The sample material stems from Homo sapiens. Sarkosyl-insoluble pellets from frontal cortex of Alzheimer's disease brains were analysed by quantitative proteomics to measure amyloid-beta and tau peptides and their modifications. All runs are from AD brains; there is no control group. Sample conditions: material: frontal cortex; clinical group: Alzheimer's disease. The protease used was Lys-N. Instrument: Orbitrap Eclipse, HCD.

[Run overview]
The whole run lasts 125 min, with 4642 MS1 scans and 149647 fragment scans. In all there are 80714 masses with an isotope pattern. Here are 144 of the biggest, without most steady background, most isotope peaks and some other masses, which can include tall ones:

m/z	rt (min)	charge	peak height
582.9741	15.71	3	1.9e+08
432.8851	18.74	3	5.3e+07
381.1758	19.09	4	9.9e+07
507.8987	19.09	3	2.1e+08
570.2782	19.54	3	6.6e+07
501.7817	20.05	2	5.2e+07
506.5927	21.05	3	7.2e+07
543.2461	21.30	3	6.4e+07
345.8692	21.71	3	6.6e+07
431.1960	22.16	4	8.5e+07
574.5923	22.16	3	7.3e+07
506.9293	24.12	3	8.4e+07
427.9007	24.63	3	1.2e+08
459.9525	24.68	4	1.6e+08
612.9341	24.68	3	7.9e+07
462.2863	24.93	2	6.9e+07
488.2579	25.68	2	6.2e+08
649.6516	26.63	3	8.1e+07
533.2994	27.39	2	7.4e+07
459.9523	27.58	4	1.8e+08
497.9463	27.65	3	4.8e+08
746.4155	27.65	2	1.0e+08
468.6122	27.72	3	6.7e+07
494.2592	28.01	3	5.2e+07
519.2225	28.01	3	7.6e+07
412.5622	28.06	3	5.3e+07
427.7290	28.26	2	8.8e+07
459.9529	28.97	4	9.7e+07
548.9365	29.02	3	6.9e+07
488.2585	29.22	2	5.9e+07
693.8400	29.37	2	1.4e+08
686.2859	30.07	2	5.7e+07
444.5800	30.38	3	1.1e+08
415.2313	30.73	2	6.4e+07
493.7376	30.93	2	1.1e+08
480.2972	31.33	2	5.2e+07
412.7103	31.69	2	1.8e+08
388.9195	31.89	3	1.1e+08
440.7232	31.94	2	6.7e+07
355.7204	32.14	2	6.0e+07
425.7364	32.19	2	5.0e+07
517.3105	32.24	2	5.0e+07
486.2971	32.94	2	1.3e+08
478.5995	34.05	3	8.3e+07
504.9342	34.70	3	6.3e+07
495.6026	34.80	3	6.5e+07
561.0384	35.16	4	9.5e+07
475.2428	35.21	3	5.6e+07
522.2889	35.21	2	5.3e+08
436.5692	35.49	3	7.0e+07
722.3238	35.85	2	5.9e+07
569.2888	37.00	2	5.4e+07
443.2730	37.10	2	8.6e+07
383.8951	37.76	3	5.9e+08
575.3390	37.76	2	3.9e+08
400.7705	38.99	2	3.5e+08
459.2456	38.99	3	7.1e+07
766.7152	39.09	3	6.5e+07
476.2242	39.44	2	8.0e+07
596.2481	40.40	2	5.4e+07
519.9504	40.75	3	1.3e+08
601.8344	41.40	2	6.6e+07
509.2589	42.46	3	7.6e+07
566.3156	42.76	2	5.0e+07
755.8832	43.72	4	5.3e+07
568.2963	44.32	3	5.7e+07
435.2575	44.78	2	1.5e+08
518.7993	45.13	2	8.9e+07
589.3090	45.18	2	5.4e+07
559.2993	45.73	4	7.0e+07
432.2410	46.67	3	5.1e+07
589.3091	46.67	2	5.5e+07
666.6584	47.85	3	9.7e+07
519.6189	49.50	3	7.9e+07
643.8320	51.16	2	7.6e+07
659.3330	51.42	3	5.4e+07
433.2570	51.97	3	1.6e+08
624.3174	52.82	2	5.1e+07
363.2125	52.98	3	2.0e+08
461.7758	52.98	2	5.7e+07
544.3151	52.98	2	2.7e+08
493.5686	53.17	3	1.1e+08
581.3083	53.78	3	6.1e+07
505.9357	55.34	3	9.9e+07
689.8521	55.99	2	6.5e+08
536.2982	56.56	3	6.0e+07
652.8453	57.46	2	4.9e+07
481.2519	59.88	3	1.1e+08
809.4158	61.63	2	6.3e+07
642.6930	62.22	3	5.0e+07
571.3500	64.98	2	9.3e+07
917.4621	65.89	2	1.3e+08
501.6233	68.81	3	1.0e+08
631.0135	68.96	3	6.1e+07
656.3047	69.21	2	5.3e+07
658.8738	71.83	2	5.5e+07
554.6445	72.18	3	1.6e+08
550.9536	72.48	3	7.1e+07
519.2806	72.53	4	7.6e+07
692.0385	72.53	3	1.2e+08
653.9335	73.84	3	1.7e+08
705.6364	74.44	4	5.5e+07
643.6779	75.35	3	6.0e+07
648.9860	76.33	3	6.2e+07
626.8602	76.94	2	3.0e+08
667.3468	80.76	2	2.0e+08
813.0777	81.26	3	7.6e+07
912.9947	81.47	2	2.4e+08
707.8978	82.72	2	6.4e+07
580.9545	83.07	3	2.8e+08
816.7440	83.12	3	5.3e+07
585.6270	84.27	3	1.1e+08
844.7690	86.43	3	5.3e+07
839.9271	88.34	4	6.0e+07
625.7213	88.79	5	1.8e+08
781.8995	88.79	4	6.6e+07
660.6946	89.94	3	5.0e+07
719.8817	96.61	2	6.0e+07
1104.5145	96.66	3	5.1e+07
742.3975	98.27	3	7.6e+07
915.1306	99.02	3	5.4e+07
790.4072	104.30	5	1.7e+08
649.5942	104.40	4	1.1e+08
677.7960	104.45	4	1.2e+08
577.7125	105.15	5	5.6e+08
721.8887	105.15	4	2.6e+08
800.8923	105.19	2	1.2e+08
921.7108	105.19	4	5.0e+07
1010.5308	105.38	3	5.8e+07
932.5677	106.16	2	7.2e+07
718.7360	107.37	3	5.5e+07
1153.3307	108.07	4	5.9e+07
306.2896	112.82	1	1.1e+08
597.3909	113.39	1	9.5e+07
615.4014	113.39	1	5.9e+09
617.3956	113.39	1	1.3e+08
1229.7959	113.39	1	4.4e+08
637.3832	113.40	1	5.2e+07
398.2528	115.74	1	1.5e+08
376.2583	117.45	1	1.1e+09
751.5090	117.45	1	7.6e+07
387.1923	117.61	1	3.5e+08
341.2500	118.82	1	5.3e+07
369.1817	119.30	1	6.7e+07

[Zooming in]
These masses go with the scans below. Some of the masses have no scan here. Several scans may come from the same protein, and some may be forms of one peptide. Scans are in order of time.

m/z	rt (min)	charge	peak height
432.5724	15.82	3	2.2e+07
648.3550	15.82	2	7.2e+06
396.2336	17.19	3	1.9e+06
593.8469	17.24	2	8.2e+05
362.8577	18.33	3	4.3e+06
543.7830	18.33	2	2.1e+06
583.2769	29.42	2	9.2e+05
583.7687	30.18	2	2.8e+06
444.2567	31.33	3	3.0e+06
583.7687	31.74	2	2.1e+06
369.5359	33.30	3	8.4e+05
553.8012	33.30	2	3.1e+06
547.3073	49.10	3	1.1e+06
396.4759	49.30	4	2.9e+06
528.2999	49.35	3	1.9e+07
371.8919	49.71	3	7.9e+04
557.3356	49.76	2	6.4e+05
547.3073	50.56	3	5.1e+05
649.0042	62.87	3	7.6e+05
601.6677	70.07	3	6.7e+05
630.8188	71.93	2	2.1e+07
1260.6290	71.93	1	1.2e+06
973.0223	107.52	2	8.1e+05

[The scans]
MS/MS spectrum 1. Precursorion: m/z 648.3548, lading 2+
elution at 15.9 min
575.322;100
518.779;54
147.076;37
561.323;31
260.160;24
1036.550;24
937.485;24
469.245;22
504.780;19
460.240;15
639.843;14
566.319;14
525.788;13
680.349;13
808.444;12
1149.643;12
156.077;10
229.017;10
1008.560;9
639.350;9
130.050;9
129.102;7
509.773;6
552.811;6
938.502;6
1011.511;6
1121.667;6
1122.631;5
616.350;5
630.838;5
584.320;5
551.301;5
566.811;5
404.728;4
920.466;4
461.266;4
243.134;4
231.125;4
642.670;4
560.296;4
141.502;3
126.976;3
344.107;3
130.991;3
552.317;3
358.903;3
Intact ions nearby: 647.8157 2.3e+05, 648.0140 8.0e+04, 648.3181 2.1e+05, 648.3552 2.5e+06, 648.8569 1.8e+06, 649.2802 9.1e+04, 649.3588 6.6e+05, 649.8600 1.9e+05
Best candidate: KREHEKEVLQ
Certainty: high
Protein: Stathmin (STMN1, P16949)
Identified fragments: y1 +Q = 147.076, y2 +L = 260.160, y8 = 1011.511, b4 = 551.301, b5 +E = 680.349, b6 +K = 808.444, b6++ = 404.728, b7 +E = 937.485, b7++ = 469.245, b8 +V = 1036.550, b8++ = 518.779, b9 +L = 1149.643, b9++ = 575.322, y1-NH3 = 130.050, y2-NH3 = 243.134, b7-NH3 = 920.466, b7-H2O++ = 460.240, b8-H2O++ = 509.773, b9-H2O++ = 566.319, b9-NH3++ = 566.811, a8 = 1008.560, precursor-H2O++ = 639.350, precursor-NH3++ = 639.843

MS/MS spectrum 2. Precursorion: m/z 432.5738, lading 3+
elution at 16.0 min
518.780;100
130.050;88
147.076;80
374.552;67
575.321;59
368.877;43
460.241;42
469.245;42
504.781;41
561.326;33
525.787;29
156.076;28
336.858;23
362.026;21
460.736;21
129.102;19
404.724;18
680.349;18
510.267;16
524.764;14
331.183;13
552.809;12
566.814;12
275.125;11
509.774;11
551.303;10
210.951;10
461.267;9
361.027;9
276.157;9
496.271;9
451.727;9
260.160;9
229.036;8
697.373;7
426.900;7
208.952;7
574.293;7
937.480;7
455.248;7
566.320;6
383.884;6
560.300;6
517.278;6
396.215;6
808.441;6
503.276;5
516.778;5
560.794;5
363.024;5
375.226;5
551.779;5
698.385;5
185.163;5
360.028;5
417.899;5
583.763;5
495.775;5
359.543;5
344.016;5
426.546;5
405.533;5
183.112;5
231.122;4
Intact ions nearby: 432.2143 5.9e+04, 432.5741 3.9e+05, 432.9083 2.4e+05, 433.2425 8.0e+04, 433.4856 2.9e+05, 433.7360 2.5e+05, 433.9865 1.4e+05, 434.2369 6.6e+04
Same neutral mass as scan 1, in a different charge state and at about the same time. Shared peaks include scan 1's b6, b6++, b7, b7++, b8++, b9++, y1 and y2.
Best candidate: KREHEKEVLQ
Certainty: high
Protein: Stathmin (STMN1, P16949)
Identified fragments: y1 +Q = 147.076, y2 +L = 260.160, b4 = 551.303, b4++ = 276.157, b5 +E = 680.349, b6 +K = 808.441, b6++ = 404.724, b7 +E = 937.480, b7++ = 469.245, b8++ +V = 518.780, b9++ +L = 575.321, y1-NH3 = 130.050, b7-H2O++ = 460.241, b7-NH3++ = 460.736, b8-H2O++ = 509.774, b8-NH3++ = 510.267, b9-H2O++ = 566.320, precursor-NH3+++ = 426.900

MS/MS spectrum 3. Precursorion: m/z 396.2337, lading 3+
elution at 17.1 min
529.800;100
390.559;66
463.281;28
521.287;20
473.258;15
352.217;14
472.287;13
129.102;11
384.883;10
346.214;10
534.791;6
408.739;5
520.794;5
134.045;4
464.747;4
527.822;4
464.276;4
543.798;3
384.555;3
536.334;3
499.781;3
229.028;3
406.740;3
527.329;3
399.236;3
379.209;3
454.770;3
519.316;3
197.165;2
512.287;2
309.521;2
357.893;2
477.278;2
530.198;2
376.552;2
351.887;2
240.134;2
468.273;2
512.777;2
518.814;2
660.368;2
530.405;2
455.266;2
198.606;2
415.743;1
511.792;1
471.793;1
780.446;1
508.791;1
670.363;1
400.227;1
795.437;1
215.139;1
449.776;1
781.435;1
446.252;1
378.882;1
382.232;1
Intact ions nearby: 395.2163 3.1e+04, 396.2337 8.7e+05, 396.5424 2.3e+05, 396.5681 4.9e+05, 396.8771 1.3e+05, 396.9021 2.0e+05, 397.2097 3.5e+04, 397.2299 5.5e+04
Best candidate: KLERLREKD
Certainty: high
Protein: Stathmin (STMN1, P16949)
Identified fragments: y1 +D = 134.045, y5 = 660.368, y6++ +R = 408.739, y7++ +E = 473.258, y8++ +L = 529.800, b4 = 527.329, b7++ +LRE = 463.281, y6-NH3++ = 400.227, y7-NH3++ = 464.747, y8-H2O++ = 520.794, y8-NH3++ = 521.287, b7-NH3++ = 454.770, b8-NH3++ = 518.814, precursor-NH3+++ = 390.559, internal LER = 399.236

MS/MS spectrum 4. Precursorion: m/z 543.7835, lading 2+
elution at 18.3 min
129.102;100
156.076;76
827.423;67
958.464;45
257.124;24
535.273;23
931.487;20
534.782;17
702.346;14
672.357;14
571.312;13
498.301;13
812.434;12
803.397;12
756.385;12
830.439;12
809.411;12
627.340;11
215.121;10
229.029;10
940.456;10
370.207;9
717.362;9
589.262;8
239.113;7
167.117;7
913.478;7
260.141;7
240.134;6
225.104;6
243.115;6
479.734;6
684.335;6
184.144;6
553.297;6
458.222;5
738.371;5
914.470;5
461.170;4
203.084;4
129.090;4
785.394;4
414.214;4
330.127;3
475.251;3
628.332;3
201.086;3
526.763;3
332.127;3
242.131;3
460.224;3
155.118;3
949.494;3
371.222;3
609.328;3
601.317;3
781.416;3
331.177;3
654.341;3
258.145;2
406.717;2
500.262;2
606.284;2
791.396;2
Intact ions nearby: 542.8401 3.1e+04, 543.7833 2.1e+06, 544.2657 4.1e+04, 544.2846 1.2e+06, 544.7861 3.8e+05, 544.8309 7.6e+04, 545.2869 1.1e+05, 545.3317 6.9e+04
Best candidate: KMAEEKLTH
Certainty: high
Protein: Stathmin (STMN1, P16949)
Identified fragments: y1 +H = 156.076, y2 +T = 257.124, y3 +L = 370.207, y4 +K = 498.301, y5 +E = 627.340, y6 +E = 756.385, y7 +A = 827.423, y7++ = 414.214, y8 +M = 958.464, y8++ = 479.734, b2 +KM = 260.141, b3 +A = 331.177, b4 +E = 460.224, b5 +E = 589.262, b6 +K = 717.362, b7 +L = 830.439, b8 +T = 931.487, y2-H2O = 239.113, y5-H2O = 609.328, y6-H2O = 738.371, y7-H2O = 809.411, y8-H2O = 940.456, b2-H2O = 242.131, b2-NH3 = 243.115, b7-H2O = 812.434, b7-H2O++ = 406.717, b8-H2O = 913.478, b8-NH3 = 914.470, precursor-H2O++ = 534.782, precursor-NH3++ = 535.273, internal AE = 201.086, internal MA = 203.084, internal EK-H2O = 240.134, internal EK = 258.145, internal AEE = 330.127, internal MAE = 332.127, internal AEEK = 458.222, internal MAEE = 461.170

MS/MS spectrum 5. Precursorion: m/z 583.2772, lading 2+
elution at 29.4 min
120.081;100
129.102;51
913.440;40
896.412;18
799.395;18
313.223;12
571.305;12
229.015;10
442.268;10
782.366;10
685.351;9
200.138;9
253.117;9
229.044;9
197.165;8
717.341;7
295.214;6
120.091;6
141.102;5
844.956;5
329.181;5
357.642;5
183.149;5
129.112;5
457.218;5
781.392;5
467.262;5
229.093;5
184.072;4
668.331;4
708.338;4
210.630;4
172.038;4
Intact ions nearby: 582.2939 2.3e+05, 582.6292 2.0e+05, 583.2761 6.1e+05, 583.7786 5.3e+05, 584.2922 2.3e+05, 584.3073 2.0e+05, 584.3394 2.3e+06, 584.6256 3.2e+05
Best candidate: KAIEENNNFS
Certainty: low
Close rivals: KALEENNNFS - very low
Mass alone cannot separate the I and L versions.
Protein: Stathmin (STMN1, P16949) (or a close relative)
Identified fragments, assuming the first: y2 +FS = 253.117, b2 +KA = 200.138, b3 +I = 313.223, b4 +E = 442.268, b5 +E = 571.305, b6 +N = 685.351, b7 +N = 799.395, b8 +N = 913.440, b8++ = 457.218, b3-H2O = 295.214, b6-NH3 = 668.331, b7-H2O = 781.392, b7-NH3 = 782.366, b8-NH3 = 896.412, internal NN = 229.093, imm. F = 120.081

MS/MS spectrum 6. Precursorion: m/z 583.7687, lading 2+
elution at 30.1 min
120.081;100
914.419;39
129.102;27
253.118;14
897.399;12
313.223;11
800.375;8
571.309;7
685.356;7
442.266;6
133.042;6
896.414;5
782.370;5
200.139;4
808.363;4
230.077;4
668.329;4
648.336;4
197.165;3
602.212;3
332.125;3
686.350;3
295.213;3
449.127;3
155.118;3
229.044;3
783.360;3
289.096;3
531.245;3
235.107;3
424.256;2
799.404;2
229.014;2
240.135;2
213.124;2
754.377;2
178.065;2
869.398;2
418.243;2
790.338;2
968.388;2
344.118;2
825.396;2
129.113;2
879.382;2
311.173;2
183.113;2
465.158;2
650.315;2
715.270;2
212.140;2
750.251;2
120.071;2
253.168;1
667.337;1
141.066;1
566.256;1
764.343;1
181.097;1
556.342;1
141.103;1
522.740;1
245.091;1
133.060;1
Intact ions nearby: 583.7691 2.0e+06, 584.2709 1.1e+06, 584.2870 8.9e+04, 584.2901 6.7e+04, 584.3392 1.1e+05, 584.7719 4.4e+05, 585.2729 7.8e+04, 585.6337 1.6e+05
Best candidate: KAIEENN[Deamidated]NFS
Certainty: low
Close rivals: KALEENN[Deamidated]NFS - very low; KAIEENNN[Deamidated]FS - very low
Protein: Stathmin (STMN1, P16949) (or a close relative)
Identified fragments, assuming the first: y2 +FS = 253.118, b2 +KA = 200.139, b3 +I = 313.223, b4 +E = 442.266, b5 +E = 571.309, b6 +N = 685.356, b7 +N[Deamidated] = 800.375, b8 +N = 914.419, b9++ +F = 531.245, y2-H2O = 235.107, y4-NH3 = 465.158, b2-NH3 = 183.113, b3-H2O = 295.213, b4-H2O = 424.256, b6-H2O = 667.337, b6-NH3 = 668.329, b7-H2O = 782.370, b7-NH3 = 783.360, b8-H2O = 896.414, b8-NH3 = 897.399, b9-NH3++ = 522.740, internal NN[Deamidated] = 230.077, internal NN[Deamidated]N = 344.118, imm. F = 120.081

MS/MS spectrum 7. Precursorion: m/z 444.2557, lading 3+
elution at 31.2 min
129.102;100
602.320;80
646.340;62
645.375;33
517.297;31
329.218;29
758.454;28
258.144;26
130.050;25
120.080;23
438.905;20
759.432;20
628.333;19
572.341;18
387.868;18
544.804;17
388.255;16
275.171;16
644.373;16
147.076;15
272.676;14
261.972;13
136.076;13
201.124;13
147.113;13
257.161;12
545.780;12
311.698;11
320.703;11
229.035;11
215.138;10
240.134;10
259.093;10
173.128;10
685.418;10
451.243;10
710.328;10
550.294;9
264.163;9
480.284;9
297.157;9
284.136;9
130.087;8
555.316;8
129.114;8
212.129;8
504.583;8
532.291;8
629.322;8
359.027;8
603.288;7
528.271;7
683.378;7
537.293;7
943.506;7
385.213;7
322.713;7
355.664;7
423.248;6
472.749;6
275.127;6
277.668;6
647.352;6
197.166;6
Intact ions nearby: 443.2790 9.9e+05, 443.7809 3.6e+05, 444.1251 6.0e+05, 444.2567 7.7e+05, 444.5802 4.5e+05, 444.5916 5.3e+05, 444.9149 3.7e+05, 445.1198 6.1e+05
Best candidate: KKDLSLEEIQK
Certainty: high
Protein: Stathmin (STMN1, P16949) (or a close relative)
Identified fragments: y1 +K = 147.113, y2 +Q = 275.171, y3 +I = 388.255, y4 +E = 517.297, y5 +E = 646.340, b2++ +KK = 129.102, b5 +DLS = 572.341, b6 +L = 685.418, b8 +EE = 943.506, y1-NH3 = 130.087, y2-H2O = 257.161, y2-NH3 = 258.144, y5-H2O = 628.333, b5-NH3 = 555.316, b5-H2O++ = 277.668

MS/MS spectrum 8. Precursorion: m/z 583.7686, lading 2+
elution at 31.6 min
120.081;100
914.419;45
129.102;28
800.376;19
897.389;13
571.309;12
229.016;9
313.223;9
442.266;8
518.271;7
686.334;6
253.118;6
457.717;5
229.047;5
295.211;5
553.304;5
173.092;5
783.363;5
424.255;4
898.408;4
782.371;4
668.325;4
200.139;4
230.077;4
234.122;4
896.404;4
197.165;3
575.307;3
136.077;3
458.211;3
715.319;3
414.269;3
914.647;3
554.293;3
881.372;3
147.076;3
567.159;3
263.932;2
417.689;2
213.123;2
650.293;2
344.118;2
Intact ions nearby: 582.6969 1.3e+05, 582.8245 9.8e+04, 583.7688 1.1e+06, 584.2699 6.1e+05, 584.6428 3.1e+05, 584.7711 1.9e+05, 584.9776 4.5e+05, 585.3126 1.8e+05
Best candidate: KAIEEN[Deamidated]NNFS
Certainty: low
Close rivals: KALEEN[Deamidated]NNFS - very low; KAIEENN[Deamidated]NFS - very low
Protein: Stathmin (STMN1, P16949) (or a close relative)
Identified fragments, assuming the first: y2 +FS = 253.118, b2 +KA = 200.139, b3 +I = 313.223, b4 +E = 442.266, b5 +E = 571.309, b6 +N[Deamidated] = 686.334, b7 +N = 800.376, b8 +N = 914.419, b8++ = 457.717, b3-H2O = 295.211, b4-H2O = 424.255, b6-H2O = 668.325, b7-H2O = 782.371, b8-H2O = 896.404, b8-NH3 = 897.389, a4 = 414.269, internal N[Deamidated]N = 230.077, internal N[Deamidated]NN = 344.118, imm. F = 120.081

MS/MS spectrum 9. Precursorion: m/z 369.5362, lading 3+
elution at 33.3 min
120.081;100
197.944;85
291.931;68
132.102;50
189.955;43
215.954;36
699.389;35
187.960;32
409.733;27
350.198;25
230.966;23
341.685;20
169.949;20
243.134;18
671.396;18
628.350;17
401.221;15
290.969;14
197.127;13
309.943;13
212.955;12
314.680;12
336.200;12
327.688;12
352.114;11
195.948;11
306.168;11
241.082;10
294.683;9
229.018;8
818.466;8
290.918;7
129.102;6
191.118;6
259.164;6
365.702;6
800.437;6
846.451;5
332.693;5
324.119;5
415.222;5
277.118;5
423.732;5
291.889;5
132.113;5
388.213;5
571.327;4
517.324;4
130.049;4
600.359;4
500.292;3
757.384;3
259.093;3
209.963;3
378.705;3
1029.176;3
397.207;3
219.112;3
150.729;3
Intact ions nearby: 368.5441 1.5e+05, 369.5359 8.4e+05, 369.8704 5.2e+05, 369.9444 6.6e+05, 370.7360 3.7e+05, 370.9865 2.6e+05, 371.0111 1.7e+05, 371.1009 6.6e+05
Best candidate: KRASGQAFEL
Certainty: high
Protein: Stathmin (STMN1, P16949) (or a close relative)
Identified fragments: y1 +L = 132.102, b5 = 500.292, b6 +Q = 628.350, b6++ = 314.680, b7 +A = 699.389, b7++ = 350.198, b8 +F = 846.451, b8++ = 423.732, y2-H2O = 243.134, b6-NH3++ = 306.168, b7-NH3++ = 341.685, b8-NH3++ = 415.222, a6 = 600.359, a7 = 671.396, a8 = 818.466, imm. F = 120.081

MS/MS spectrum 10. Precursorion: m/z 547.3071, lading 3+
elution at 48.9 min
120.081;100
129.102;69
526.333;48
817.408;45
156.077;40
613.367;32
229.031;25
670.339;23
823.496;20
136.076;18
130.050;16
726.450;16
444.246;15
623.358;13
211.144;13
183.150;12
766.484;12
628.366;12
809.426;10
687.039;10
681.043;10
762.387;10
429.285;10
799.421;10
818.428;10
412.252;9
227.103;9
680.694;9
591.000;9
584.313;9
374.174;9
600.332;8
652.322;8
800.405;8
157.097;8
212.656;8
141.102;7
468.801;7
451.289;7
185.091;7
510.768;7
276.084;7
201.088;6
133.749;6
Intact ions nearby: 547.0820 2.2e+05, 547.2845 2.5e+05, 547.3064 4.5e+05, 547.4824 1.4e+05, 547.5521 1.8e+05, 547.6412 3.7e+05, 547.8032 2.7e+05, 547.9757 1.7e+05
Best candidate: KESVPEFPLSPPK[Carbamidomethyl]K
Certainty: low
Close rivals: KESVPEFPLSPPKK[Carbamidomethyl] - very low
These differ only in where the modification sits.
Protein: Stathmin (STMN1, P16949), if the peptide is right
Identified fragments, assuming the first: y3 +PK[Carbamidomethyl]K = 429.285, y4 +P = 526.333, y5 +S = 613.367, y6 +L = 726.450, y7 +P = 823.496, y7++ = 412.252, b4 = 444.246, b6 +PE = 670.339, b7 +F = 817.408, y1-H2O = 129.102, b6-H2O = 652.322, internal SP-CO = 157.097, internal PL-CO = 183.150, internal SP = 185.091, internal PL = 211.144, internal PE = 227.103, imm. F = 120.081

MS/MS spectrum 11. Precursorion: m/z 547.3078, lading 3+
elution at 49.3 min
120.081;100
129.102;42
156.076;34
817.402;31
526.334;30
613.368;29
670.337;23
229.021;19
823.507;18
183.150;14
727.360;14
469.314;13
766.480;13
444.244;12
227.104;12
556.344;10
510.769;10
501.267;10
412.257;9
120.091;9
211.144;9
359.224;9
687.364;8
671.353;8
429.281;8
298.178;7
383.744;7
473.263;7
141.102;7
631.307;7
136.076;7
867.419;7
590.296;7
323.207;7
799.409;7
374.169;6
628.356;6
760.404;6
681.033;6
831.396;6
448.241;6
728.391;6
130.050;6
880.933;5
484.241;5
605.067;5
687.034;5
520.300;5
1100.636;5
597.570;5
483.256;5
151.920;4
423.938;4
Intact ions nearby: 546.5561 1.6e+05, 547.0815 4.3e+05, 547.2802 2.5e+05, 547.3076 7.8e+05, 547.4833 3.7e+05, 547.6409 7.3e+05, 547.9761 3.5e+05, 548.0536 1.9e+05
Best candidate: KESVPEFPLSPPK[Carbamidomethyl]K
Certainty: very low
Close rivals: KESVPEFPLSPPKK[Carbamidomethyl] - very low
These differ only in where the modification sits.
Protein: Stathmin (STMN1, P16949), if the peptide is right
Identified fragments, assuming the first: y3 +PK[Carbamidomethyl]K = 429.281, y4 +P = 526.334, y5 +S = 613.368, y7 +PL = 823.507, y7++ = 412.257, b4 = 444.244, b6 +PE = 670.337, b7 +F = 817.402, y1-H2O = 129.102, y5-H2O++ = 298.178, b7-H2O = 799.409, internal PL-CO = 183.150, internal PL = 211.144, internal PE = 227.104, internal PEF = 374.169, imm. F = 120.081

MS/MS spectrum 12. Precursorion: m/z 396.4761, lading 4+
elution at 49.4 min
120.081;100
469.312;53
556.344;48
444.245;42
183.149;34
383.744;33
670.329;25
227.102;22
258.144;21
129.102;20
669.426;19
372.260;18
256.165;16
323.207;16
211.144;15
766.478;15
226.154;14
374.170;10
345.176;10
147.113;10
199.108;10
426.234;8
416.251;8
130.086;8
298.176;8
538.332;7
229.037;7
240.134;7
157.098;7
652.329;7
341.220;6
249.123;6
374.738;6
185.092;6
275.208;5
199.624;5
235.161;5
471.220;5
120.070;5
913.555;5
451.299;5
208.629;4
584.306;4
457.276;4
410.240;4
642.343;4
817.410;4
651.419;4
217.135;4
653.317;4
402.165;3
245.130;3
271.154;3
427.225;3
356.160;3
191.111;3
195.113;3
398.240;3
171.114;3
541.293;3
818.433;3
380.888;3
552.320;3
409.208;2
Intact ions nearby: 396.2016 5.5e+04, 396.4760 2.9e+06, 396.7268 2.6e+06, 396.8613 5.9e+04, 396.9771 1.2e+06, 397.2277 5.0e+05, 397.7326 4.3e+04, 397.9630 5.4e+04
Best candidate: KESVPEFPLSPPKK
Certainty: high
Protein: Stathmin (STMN1, P16949)
Identified fragments: y1 +K = 147.113, y2 +K = 275.208, y3 +P = 372.260, y4 +P = 469.312, y4++ = 235.161, y5 +S = 556.344, y6 +L = 669.426, y7 +P = 766.478, y7++ = 383.744, y7+++ = 256.165, y8 +F = 913.555, y8++ = 457.276, b2 +KE = 258.144, b3 +S = 345.176, b4 +V = 444.245, b5 +P = 541.293, b5++ = 271.154, b6 +E = 670.329, b7 +F = 817.410, b7++ = 409.208, y1-H2O = 129.102, y1-NH3 = 130.086, y4-H2O = 451.299, y5-H2O = 538.332, y6-H2O = 651.419, y7-H2O++ = 374.738, b2-H2O = 240.134, b4-H2O = 426.234, b4-NH3 = 427.225, b6-H2O = 652.329, b6-NH3 = 653.317, a4 = 416.251, a6 = 642.343, internal SP-CO = 157.098, internal PL-CO = 183.149, internal SP = 185.092, internal PP = 195.113, internal PE-CO = 199.108, internal PL = 211.144, internal FP-CO = 217.135, internal PK = 226.154, internal PE = 227.102, internal FP = 245.130, internal PLS = 298.176, internal PPK = 323.207, internal PEF-H2O = 356.160, internal PEF = 374.170, internal SPPK = 410.240, internal PEFP = 471.220, internal PEFPL = 584.306, imm. F = 120.081

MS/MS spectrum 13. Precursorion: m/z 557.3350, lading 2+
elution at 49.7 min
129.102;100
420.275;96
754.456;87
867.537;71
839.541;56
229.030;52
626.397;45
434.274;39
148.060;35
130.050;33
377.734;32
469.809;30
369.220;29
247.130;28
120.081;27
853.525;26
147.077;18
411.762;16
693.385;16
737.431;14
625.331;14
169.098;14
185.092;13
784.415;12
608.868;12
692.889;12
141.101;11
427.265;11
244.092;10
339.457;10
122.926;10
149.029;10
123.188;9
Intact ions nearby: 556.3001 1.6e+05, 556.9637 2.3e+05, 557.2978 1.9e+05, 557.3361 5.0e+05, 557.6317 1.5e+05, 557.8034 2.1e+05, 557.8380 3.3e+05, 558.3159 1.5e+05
Best candidate: KRLLDQIVE
Certainty: high
Protein: Far upstream element-binding protein 1 (FUBP1, Q96AE4)
Identified fragments: y1 +E = 148.060, y2 +V = 247.130, b5 = 626.397, b6 +Q = 754.456, b6++ = 377.734, b7 +I = 867.537, b7++ = 434.274, y1-H2O = 130.050, b6-NH3 = 737.431, b6-NH3++ = 369.220, a7 = 839.541, internal DQ = 244.092

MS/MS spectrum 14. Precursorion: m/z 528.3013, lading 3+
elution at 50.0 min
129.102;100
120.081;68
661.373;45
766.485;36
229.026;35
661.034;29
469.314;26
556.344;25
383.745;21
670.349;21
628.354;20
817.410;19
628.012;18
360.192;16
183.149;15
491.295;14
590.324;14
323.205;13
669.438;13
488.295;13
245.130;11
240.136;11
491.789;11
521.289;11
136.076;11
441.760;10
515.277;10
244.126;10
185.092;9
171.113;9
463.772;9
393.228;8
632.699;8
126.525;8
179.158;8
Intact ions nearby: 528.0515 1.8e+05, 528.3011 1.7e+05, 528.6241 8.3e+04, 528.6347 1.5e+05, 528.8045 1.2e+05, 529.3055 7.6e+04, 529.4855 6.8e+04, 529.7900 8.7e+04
The same neutral mass as scan 12, at another charge. The peaks in common include scan 12's b7, y4, y5, y6, y7 and y7++.
Best candidate: KESVPEFPLSPPKK
Certainty: fairly high
Protein: Stathmin (STMN1, P16949)
Identified fragments: y4 = 469.314, y5 +S = 556.344, y6 +L = 669.438, y7 +P = 766.485, y7++ = 383.745, b6 = 670.349, b7 +F = 817.410, y1-H2O = 129.102, b2-H2O = 240.136, imm. F = 120.081

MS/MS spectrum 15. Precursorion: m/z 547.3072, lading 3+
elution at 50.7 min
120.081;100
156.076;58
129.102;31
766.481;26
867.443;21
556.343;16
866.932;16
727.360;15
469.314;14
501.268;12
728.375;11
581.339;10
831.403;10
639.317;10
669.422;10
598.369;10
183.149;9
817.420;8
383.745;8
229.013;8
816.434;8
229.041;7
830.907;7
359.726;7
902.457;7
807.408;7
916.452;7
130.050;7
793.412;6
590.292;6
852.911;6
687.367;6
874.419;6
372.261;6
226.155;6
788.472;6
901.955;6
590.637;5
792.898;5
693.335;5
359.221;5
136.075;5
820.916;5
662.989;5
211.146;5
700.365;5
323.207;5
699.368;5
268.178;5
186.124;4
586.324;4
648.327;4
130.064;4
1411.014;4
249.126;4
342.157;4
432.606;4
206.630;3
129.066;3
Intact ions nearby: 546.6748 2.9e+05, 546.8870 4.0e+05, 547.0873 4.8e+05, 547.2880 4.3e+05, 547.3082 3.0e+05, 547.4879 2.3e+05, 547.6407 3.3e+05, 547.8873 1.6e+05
Best candidate: K[Carbamidomethyl]ESVPEFPLSPPKK
Certainty: low
Close rivals: [Carbamidomethyl]-KESVPEFPLSPPKK - very low; KE[Carbamidomethyl]SVPEFPLSPPKK - very low
These differ only in where the modification sits.
Protein: Stathmin (STMN1, P16949), if the peptide is right
Identified fragments, assuming the first: y3 +PKK = 372.261, y4 +P = 469.314, y5 +S = 556.343, y6 +L = 669.422, y7 +P = 766.481, y7++ = 383.745, b4 = 501.268, b6 +PE = 727.360, b7 +F = 874.419, y1-H2O = 129.102, a6 = 699.368, internal PPK = 323.207, imm. F = 120.081

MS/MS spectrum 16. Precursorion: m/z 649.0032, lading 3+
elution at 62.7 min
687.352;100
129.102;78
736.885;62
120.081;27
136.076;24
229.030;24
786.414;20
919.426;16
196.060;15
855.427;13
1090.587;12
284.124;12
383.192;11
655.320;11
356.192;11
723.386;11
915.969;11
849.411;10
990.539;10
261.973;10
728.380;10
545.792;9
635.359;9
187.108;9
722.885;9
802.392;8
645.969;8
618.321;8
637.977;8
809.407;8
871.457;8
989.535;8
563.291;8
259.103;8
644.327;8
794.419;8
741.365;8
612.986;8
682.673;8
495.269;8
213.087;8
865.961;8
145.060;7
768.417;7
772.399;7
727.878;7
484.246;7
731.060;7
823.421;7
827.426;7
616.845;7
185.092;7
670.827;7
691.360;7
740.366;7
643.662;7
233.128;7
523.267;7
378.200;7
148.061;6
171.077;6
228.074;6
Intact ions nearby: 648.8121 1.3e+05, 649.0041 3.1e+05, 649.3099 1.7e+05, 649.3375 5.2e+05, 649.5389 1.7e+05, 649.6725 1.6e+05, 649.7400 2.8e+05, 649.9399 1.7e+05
Best candidate: KLGC[Carbamidomethyl]RQFVTPADVVSGNP
Certainty: fairly high
Protein: Plastin-3 (PLS3, P13797)
Identified fragments: y9 = 855.427, b8 = 989.535, b8++ = 495.269, b9 +T = 1090.587, b9++ = 545.792, b12++ +PAD = 687.352, b13++ +V = 736.885, b14++ +V = 786.414, y2-NH3 = 213.087, y8-H2O = 740.366, b13-H2O++ = 727.878, b13-NH3++ = 728.380, internal SGN = 259.103, internal PAD = 284.124, internal PADV = 383.192, imm. F = 120.081, b8 isotope = 990.539

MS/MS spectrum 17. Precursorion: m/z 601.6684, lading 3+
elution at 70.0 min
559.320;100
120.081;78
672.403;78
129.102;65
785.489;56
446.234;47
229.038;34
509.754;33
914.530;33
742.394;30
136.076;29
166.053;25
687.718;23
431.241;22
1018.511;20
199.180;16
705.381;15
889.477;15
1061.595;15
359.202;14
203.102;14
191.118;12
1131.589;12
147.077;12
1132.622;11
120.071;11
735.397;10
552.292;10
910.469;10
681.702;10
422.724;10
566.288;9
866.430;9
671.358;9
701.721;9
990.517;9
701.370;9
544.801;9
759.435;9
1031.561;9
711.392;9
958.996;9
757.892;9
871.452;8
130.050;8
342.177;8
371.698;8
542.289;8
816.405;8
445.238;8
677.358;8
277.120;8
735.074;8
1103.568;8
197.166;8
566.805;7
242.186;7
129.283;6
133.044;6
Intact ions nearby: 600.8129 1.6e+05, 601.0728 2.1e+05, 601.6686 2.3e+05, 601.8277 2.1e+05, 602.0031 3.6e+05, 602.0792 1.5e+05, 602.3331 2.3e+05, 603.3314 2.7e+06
Best candidate: [Carbamyl]-KRASGQAFELILSPRS
Certainty: very low
Close rivals: K[Carbamyl]RASGQAFELILSPRS - very low
These differ only in where the modification sits.
Protein: Stathmin (STMN1, P16949), if the peptide is right
Identified fragments, assuming the first: y3 +PRS = 359.202, y4 +S = 446.234, y5 +L = 559.320, y6 +I = 672.403, y7 +L = 785.489, y8 +E = 914.530, y9 +F = 1061.595, y10 +A = 1132.622, b6 = 671.358, b7 +A = 742.394, b7++ = 371.698, b8 +F = 889.477, b8++ = 445.238, b9 +E = 1018.511, b9++ = 509.754, b10 +L = 1131.589, b10++ = 566.288, y3-NH3 = 342.177, y5-NH3 = 542.289, b3-H2O++ = 191.118, b8-H2O = 871.452, internal FE = 277.120, imm. F = 120.081

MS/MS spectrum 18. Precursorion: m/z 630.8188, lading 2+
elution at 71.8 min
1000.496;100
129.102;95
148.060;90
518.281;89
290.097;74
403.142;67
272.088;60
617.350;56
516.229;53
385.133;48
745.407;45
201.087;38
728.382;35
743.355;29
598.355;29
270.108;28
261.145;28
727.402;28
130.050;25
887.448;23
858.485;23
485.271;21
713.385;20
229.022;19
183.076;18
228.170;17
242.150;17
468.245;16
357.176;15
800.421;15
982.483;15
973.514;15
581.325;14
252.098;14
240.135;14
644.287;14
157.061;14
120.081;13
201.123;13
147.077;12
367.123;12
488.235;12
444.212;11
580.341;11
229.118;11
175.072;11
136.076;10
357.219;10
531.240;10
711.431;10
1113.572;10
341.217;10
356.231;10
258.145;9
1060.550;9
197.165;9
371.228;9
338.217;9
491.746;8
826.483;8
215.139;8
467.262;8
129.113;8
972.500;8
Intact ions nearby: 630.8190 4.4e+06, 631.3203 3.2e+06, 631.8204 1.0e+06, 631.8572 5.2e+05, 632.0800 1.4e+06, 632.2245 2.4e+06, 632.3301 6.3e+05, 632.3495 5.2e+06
Best candidate: [Acetyl]-ASSDIQVKELE
Certainty: high
Protein: Stathmin (STMN1, P16949)
Identified fragments: y1 +E = 148.060, y2 +L = 261.145, y4 +KE = 518.281, y5 +V = 617.350, y6 +Q = 745.407, y7 +I = 858.485, y8 +D = 973.514, y9 +S = 1060.550, b2 +[Acetyl]-AS = 201.087, b4 +SD = 403.142, b5 +I = 516.229, b6 +Q = 644.287, b7 +V = 743.355, b9 +KE = 1000.496, b10 +L = 1113.572, y1-H2O = 130.050, y6-H2O = 727.402, y6-NH3 = 728.382, b2-H2O = 183.076, b3-H2O = 270.108, b4-H2O = 385.133, b9-H2O = 982.483, b9-H2O++ = 491.746, a5 = 488.235, a9 = 972.500, internal SS-CO = 147.077, internal SS-H2O = 157.061, internal SS = 175.072, internal DI-CO = 201.123, internal VK = 228.170, internal DI = 229.118, internal KE-H2O = 240.135, internal IQ = 242.150, internal KE = 258.145, internal SSD-H2O = 272.088, internal SSD = 290.097, internal IQV = 341.217, internal QVK = 356.231, internal DIQ = 357.176, internal KEL = 371.228, internal QVKE = 485.271

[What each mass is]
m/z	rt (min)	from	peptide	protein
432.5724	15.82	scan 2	KREHEKEVLQ	STMN1
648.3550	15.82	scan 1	KREHEKEVLQ	STMN1
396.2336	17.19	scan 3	KLERLREKD	STMN1
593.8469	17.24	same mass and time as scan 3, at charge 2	KLERLREKD	STMN1
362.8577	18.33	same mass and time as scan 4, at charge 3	KMAEEKLTH	STMN1
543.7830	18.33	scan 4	KMAEEKLTH	STMN1
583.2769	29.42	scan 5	KAIEENNNFS (I or L uncertain)	STMN1 (or a close relative)
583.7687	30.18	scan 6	KAIEENN[Deamidated]NFS (site uncertain)	STMN1 (or a close relative)
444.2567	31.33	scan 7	KKDLSLEEIQK	STMN1 (or a close relative)
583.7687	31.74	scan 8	KAIEEN[Deamidated]NNFS (site uncertain)	STMN1 (or a close relative)
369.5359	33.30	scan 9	KRASGQAFEL	STMN1 (or a close relative)
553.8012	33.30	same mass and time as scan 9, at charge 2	KRASGQAFEL	STMN1 (or a close relative)
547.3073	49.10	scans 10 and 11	KESVPEFPLSPPK[Carbamidomethyl]K (only a guess)	STMN1, if the peptide is right
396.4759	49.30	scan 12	KESVPEFPLSPPKK	STMN1
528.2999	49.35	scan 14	KESVPEFPLSPPKK	STMN1
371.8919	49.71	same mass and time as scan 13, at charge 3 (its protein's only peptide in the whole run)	KRLLDQIVE	FUBP1 (rests on one peptide)
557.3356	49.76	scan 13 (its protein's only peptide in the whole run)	KRLLDQIVE	FUBP1 (rests on one peptide)
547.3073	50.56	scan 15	K[Carbamidomethyl]ESVPEFPLSPPKK (only a guess)	STMN1, if the peptide is right
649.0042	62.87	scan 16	KLGC[Carbamidomethyl]RQFVTPADVVSGNP	PLS3
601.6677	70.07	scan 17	[Carbamyl]-KRASGQAFELILSPRS (only a guess)	STMN1, if the peptide is right
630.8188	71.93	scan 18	[Acetyl]-ASSDIQVKELE	STMN1
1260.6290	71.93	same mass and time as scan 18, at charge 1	[Acetyl]-ASSDIQVKELE	STMN1
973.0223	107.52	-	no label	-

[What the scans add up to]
- Scans 1, 2, 3, 4, 5, 6, 7, 8, 9, 12, 14 and 18: 8 peptides of Stathmin (STMN1, P16949). These scans cover residues 2-22, 29-52, 75-103 and 119-127 of its 149 residues. 3 of the peptides could also come from a close relative. Scans 10, 11, 15 and 17 may belong here too.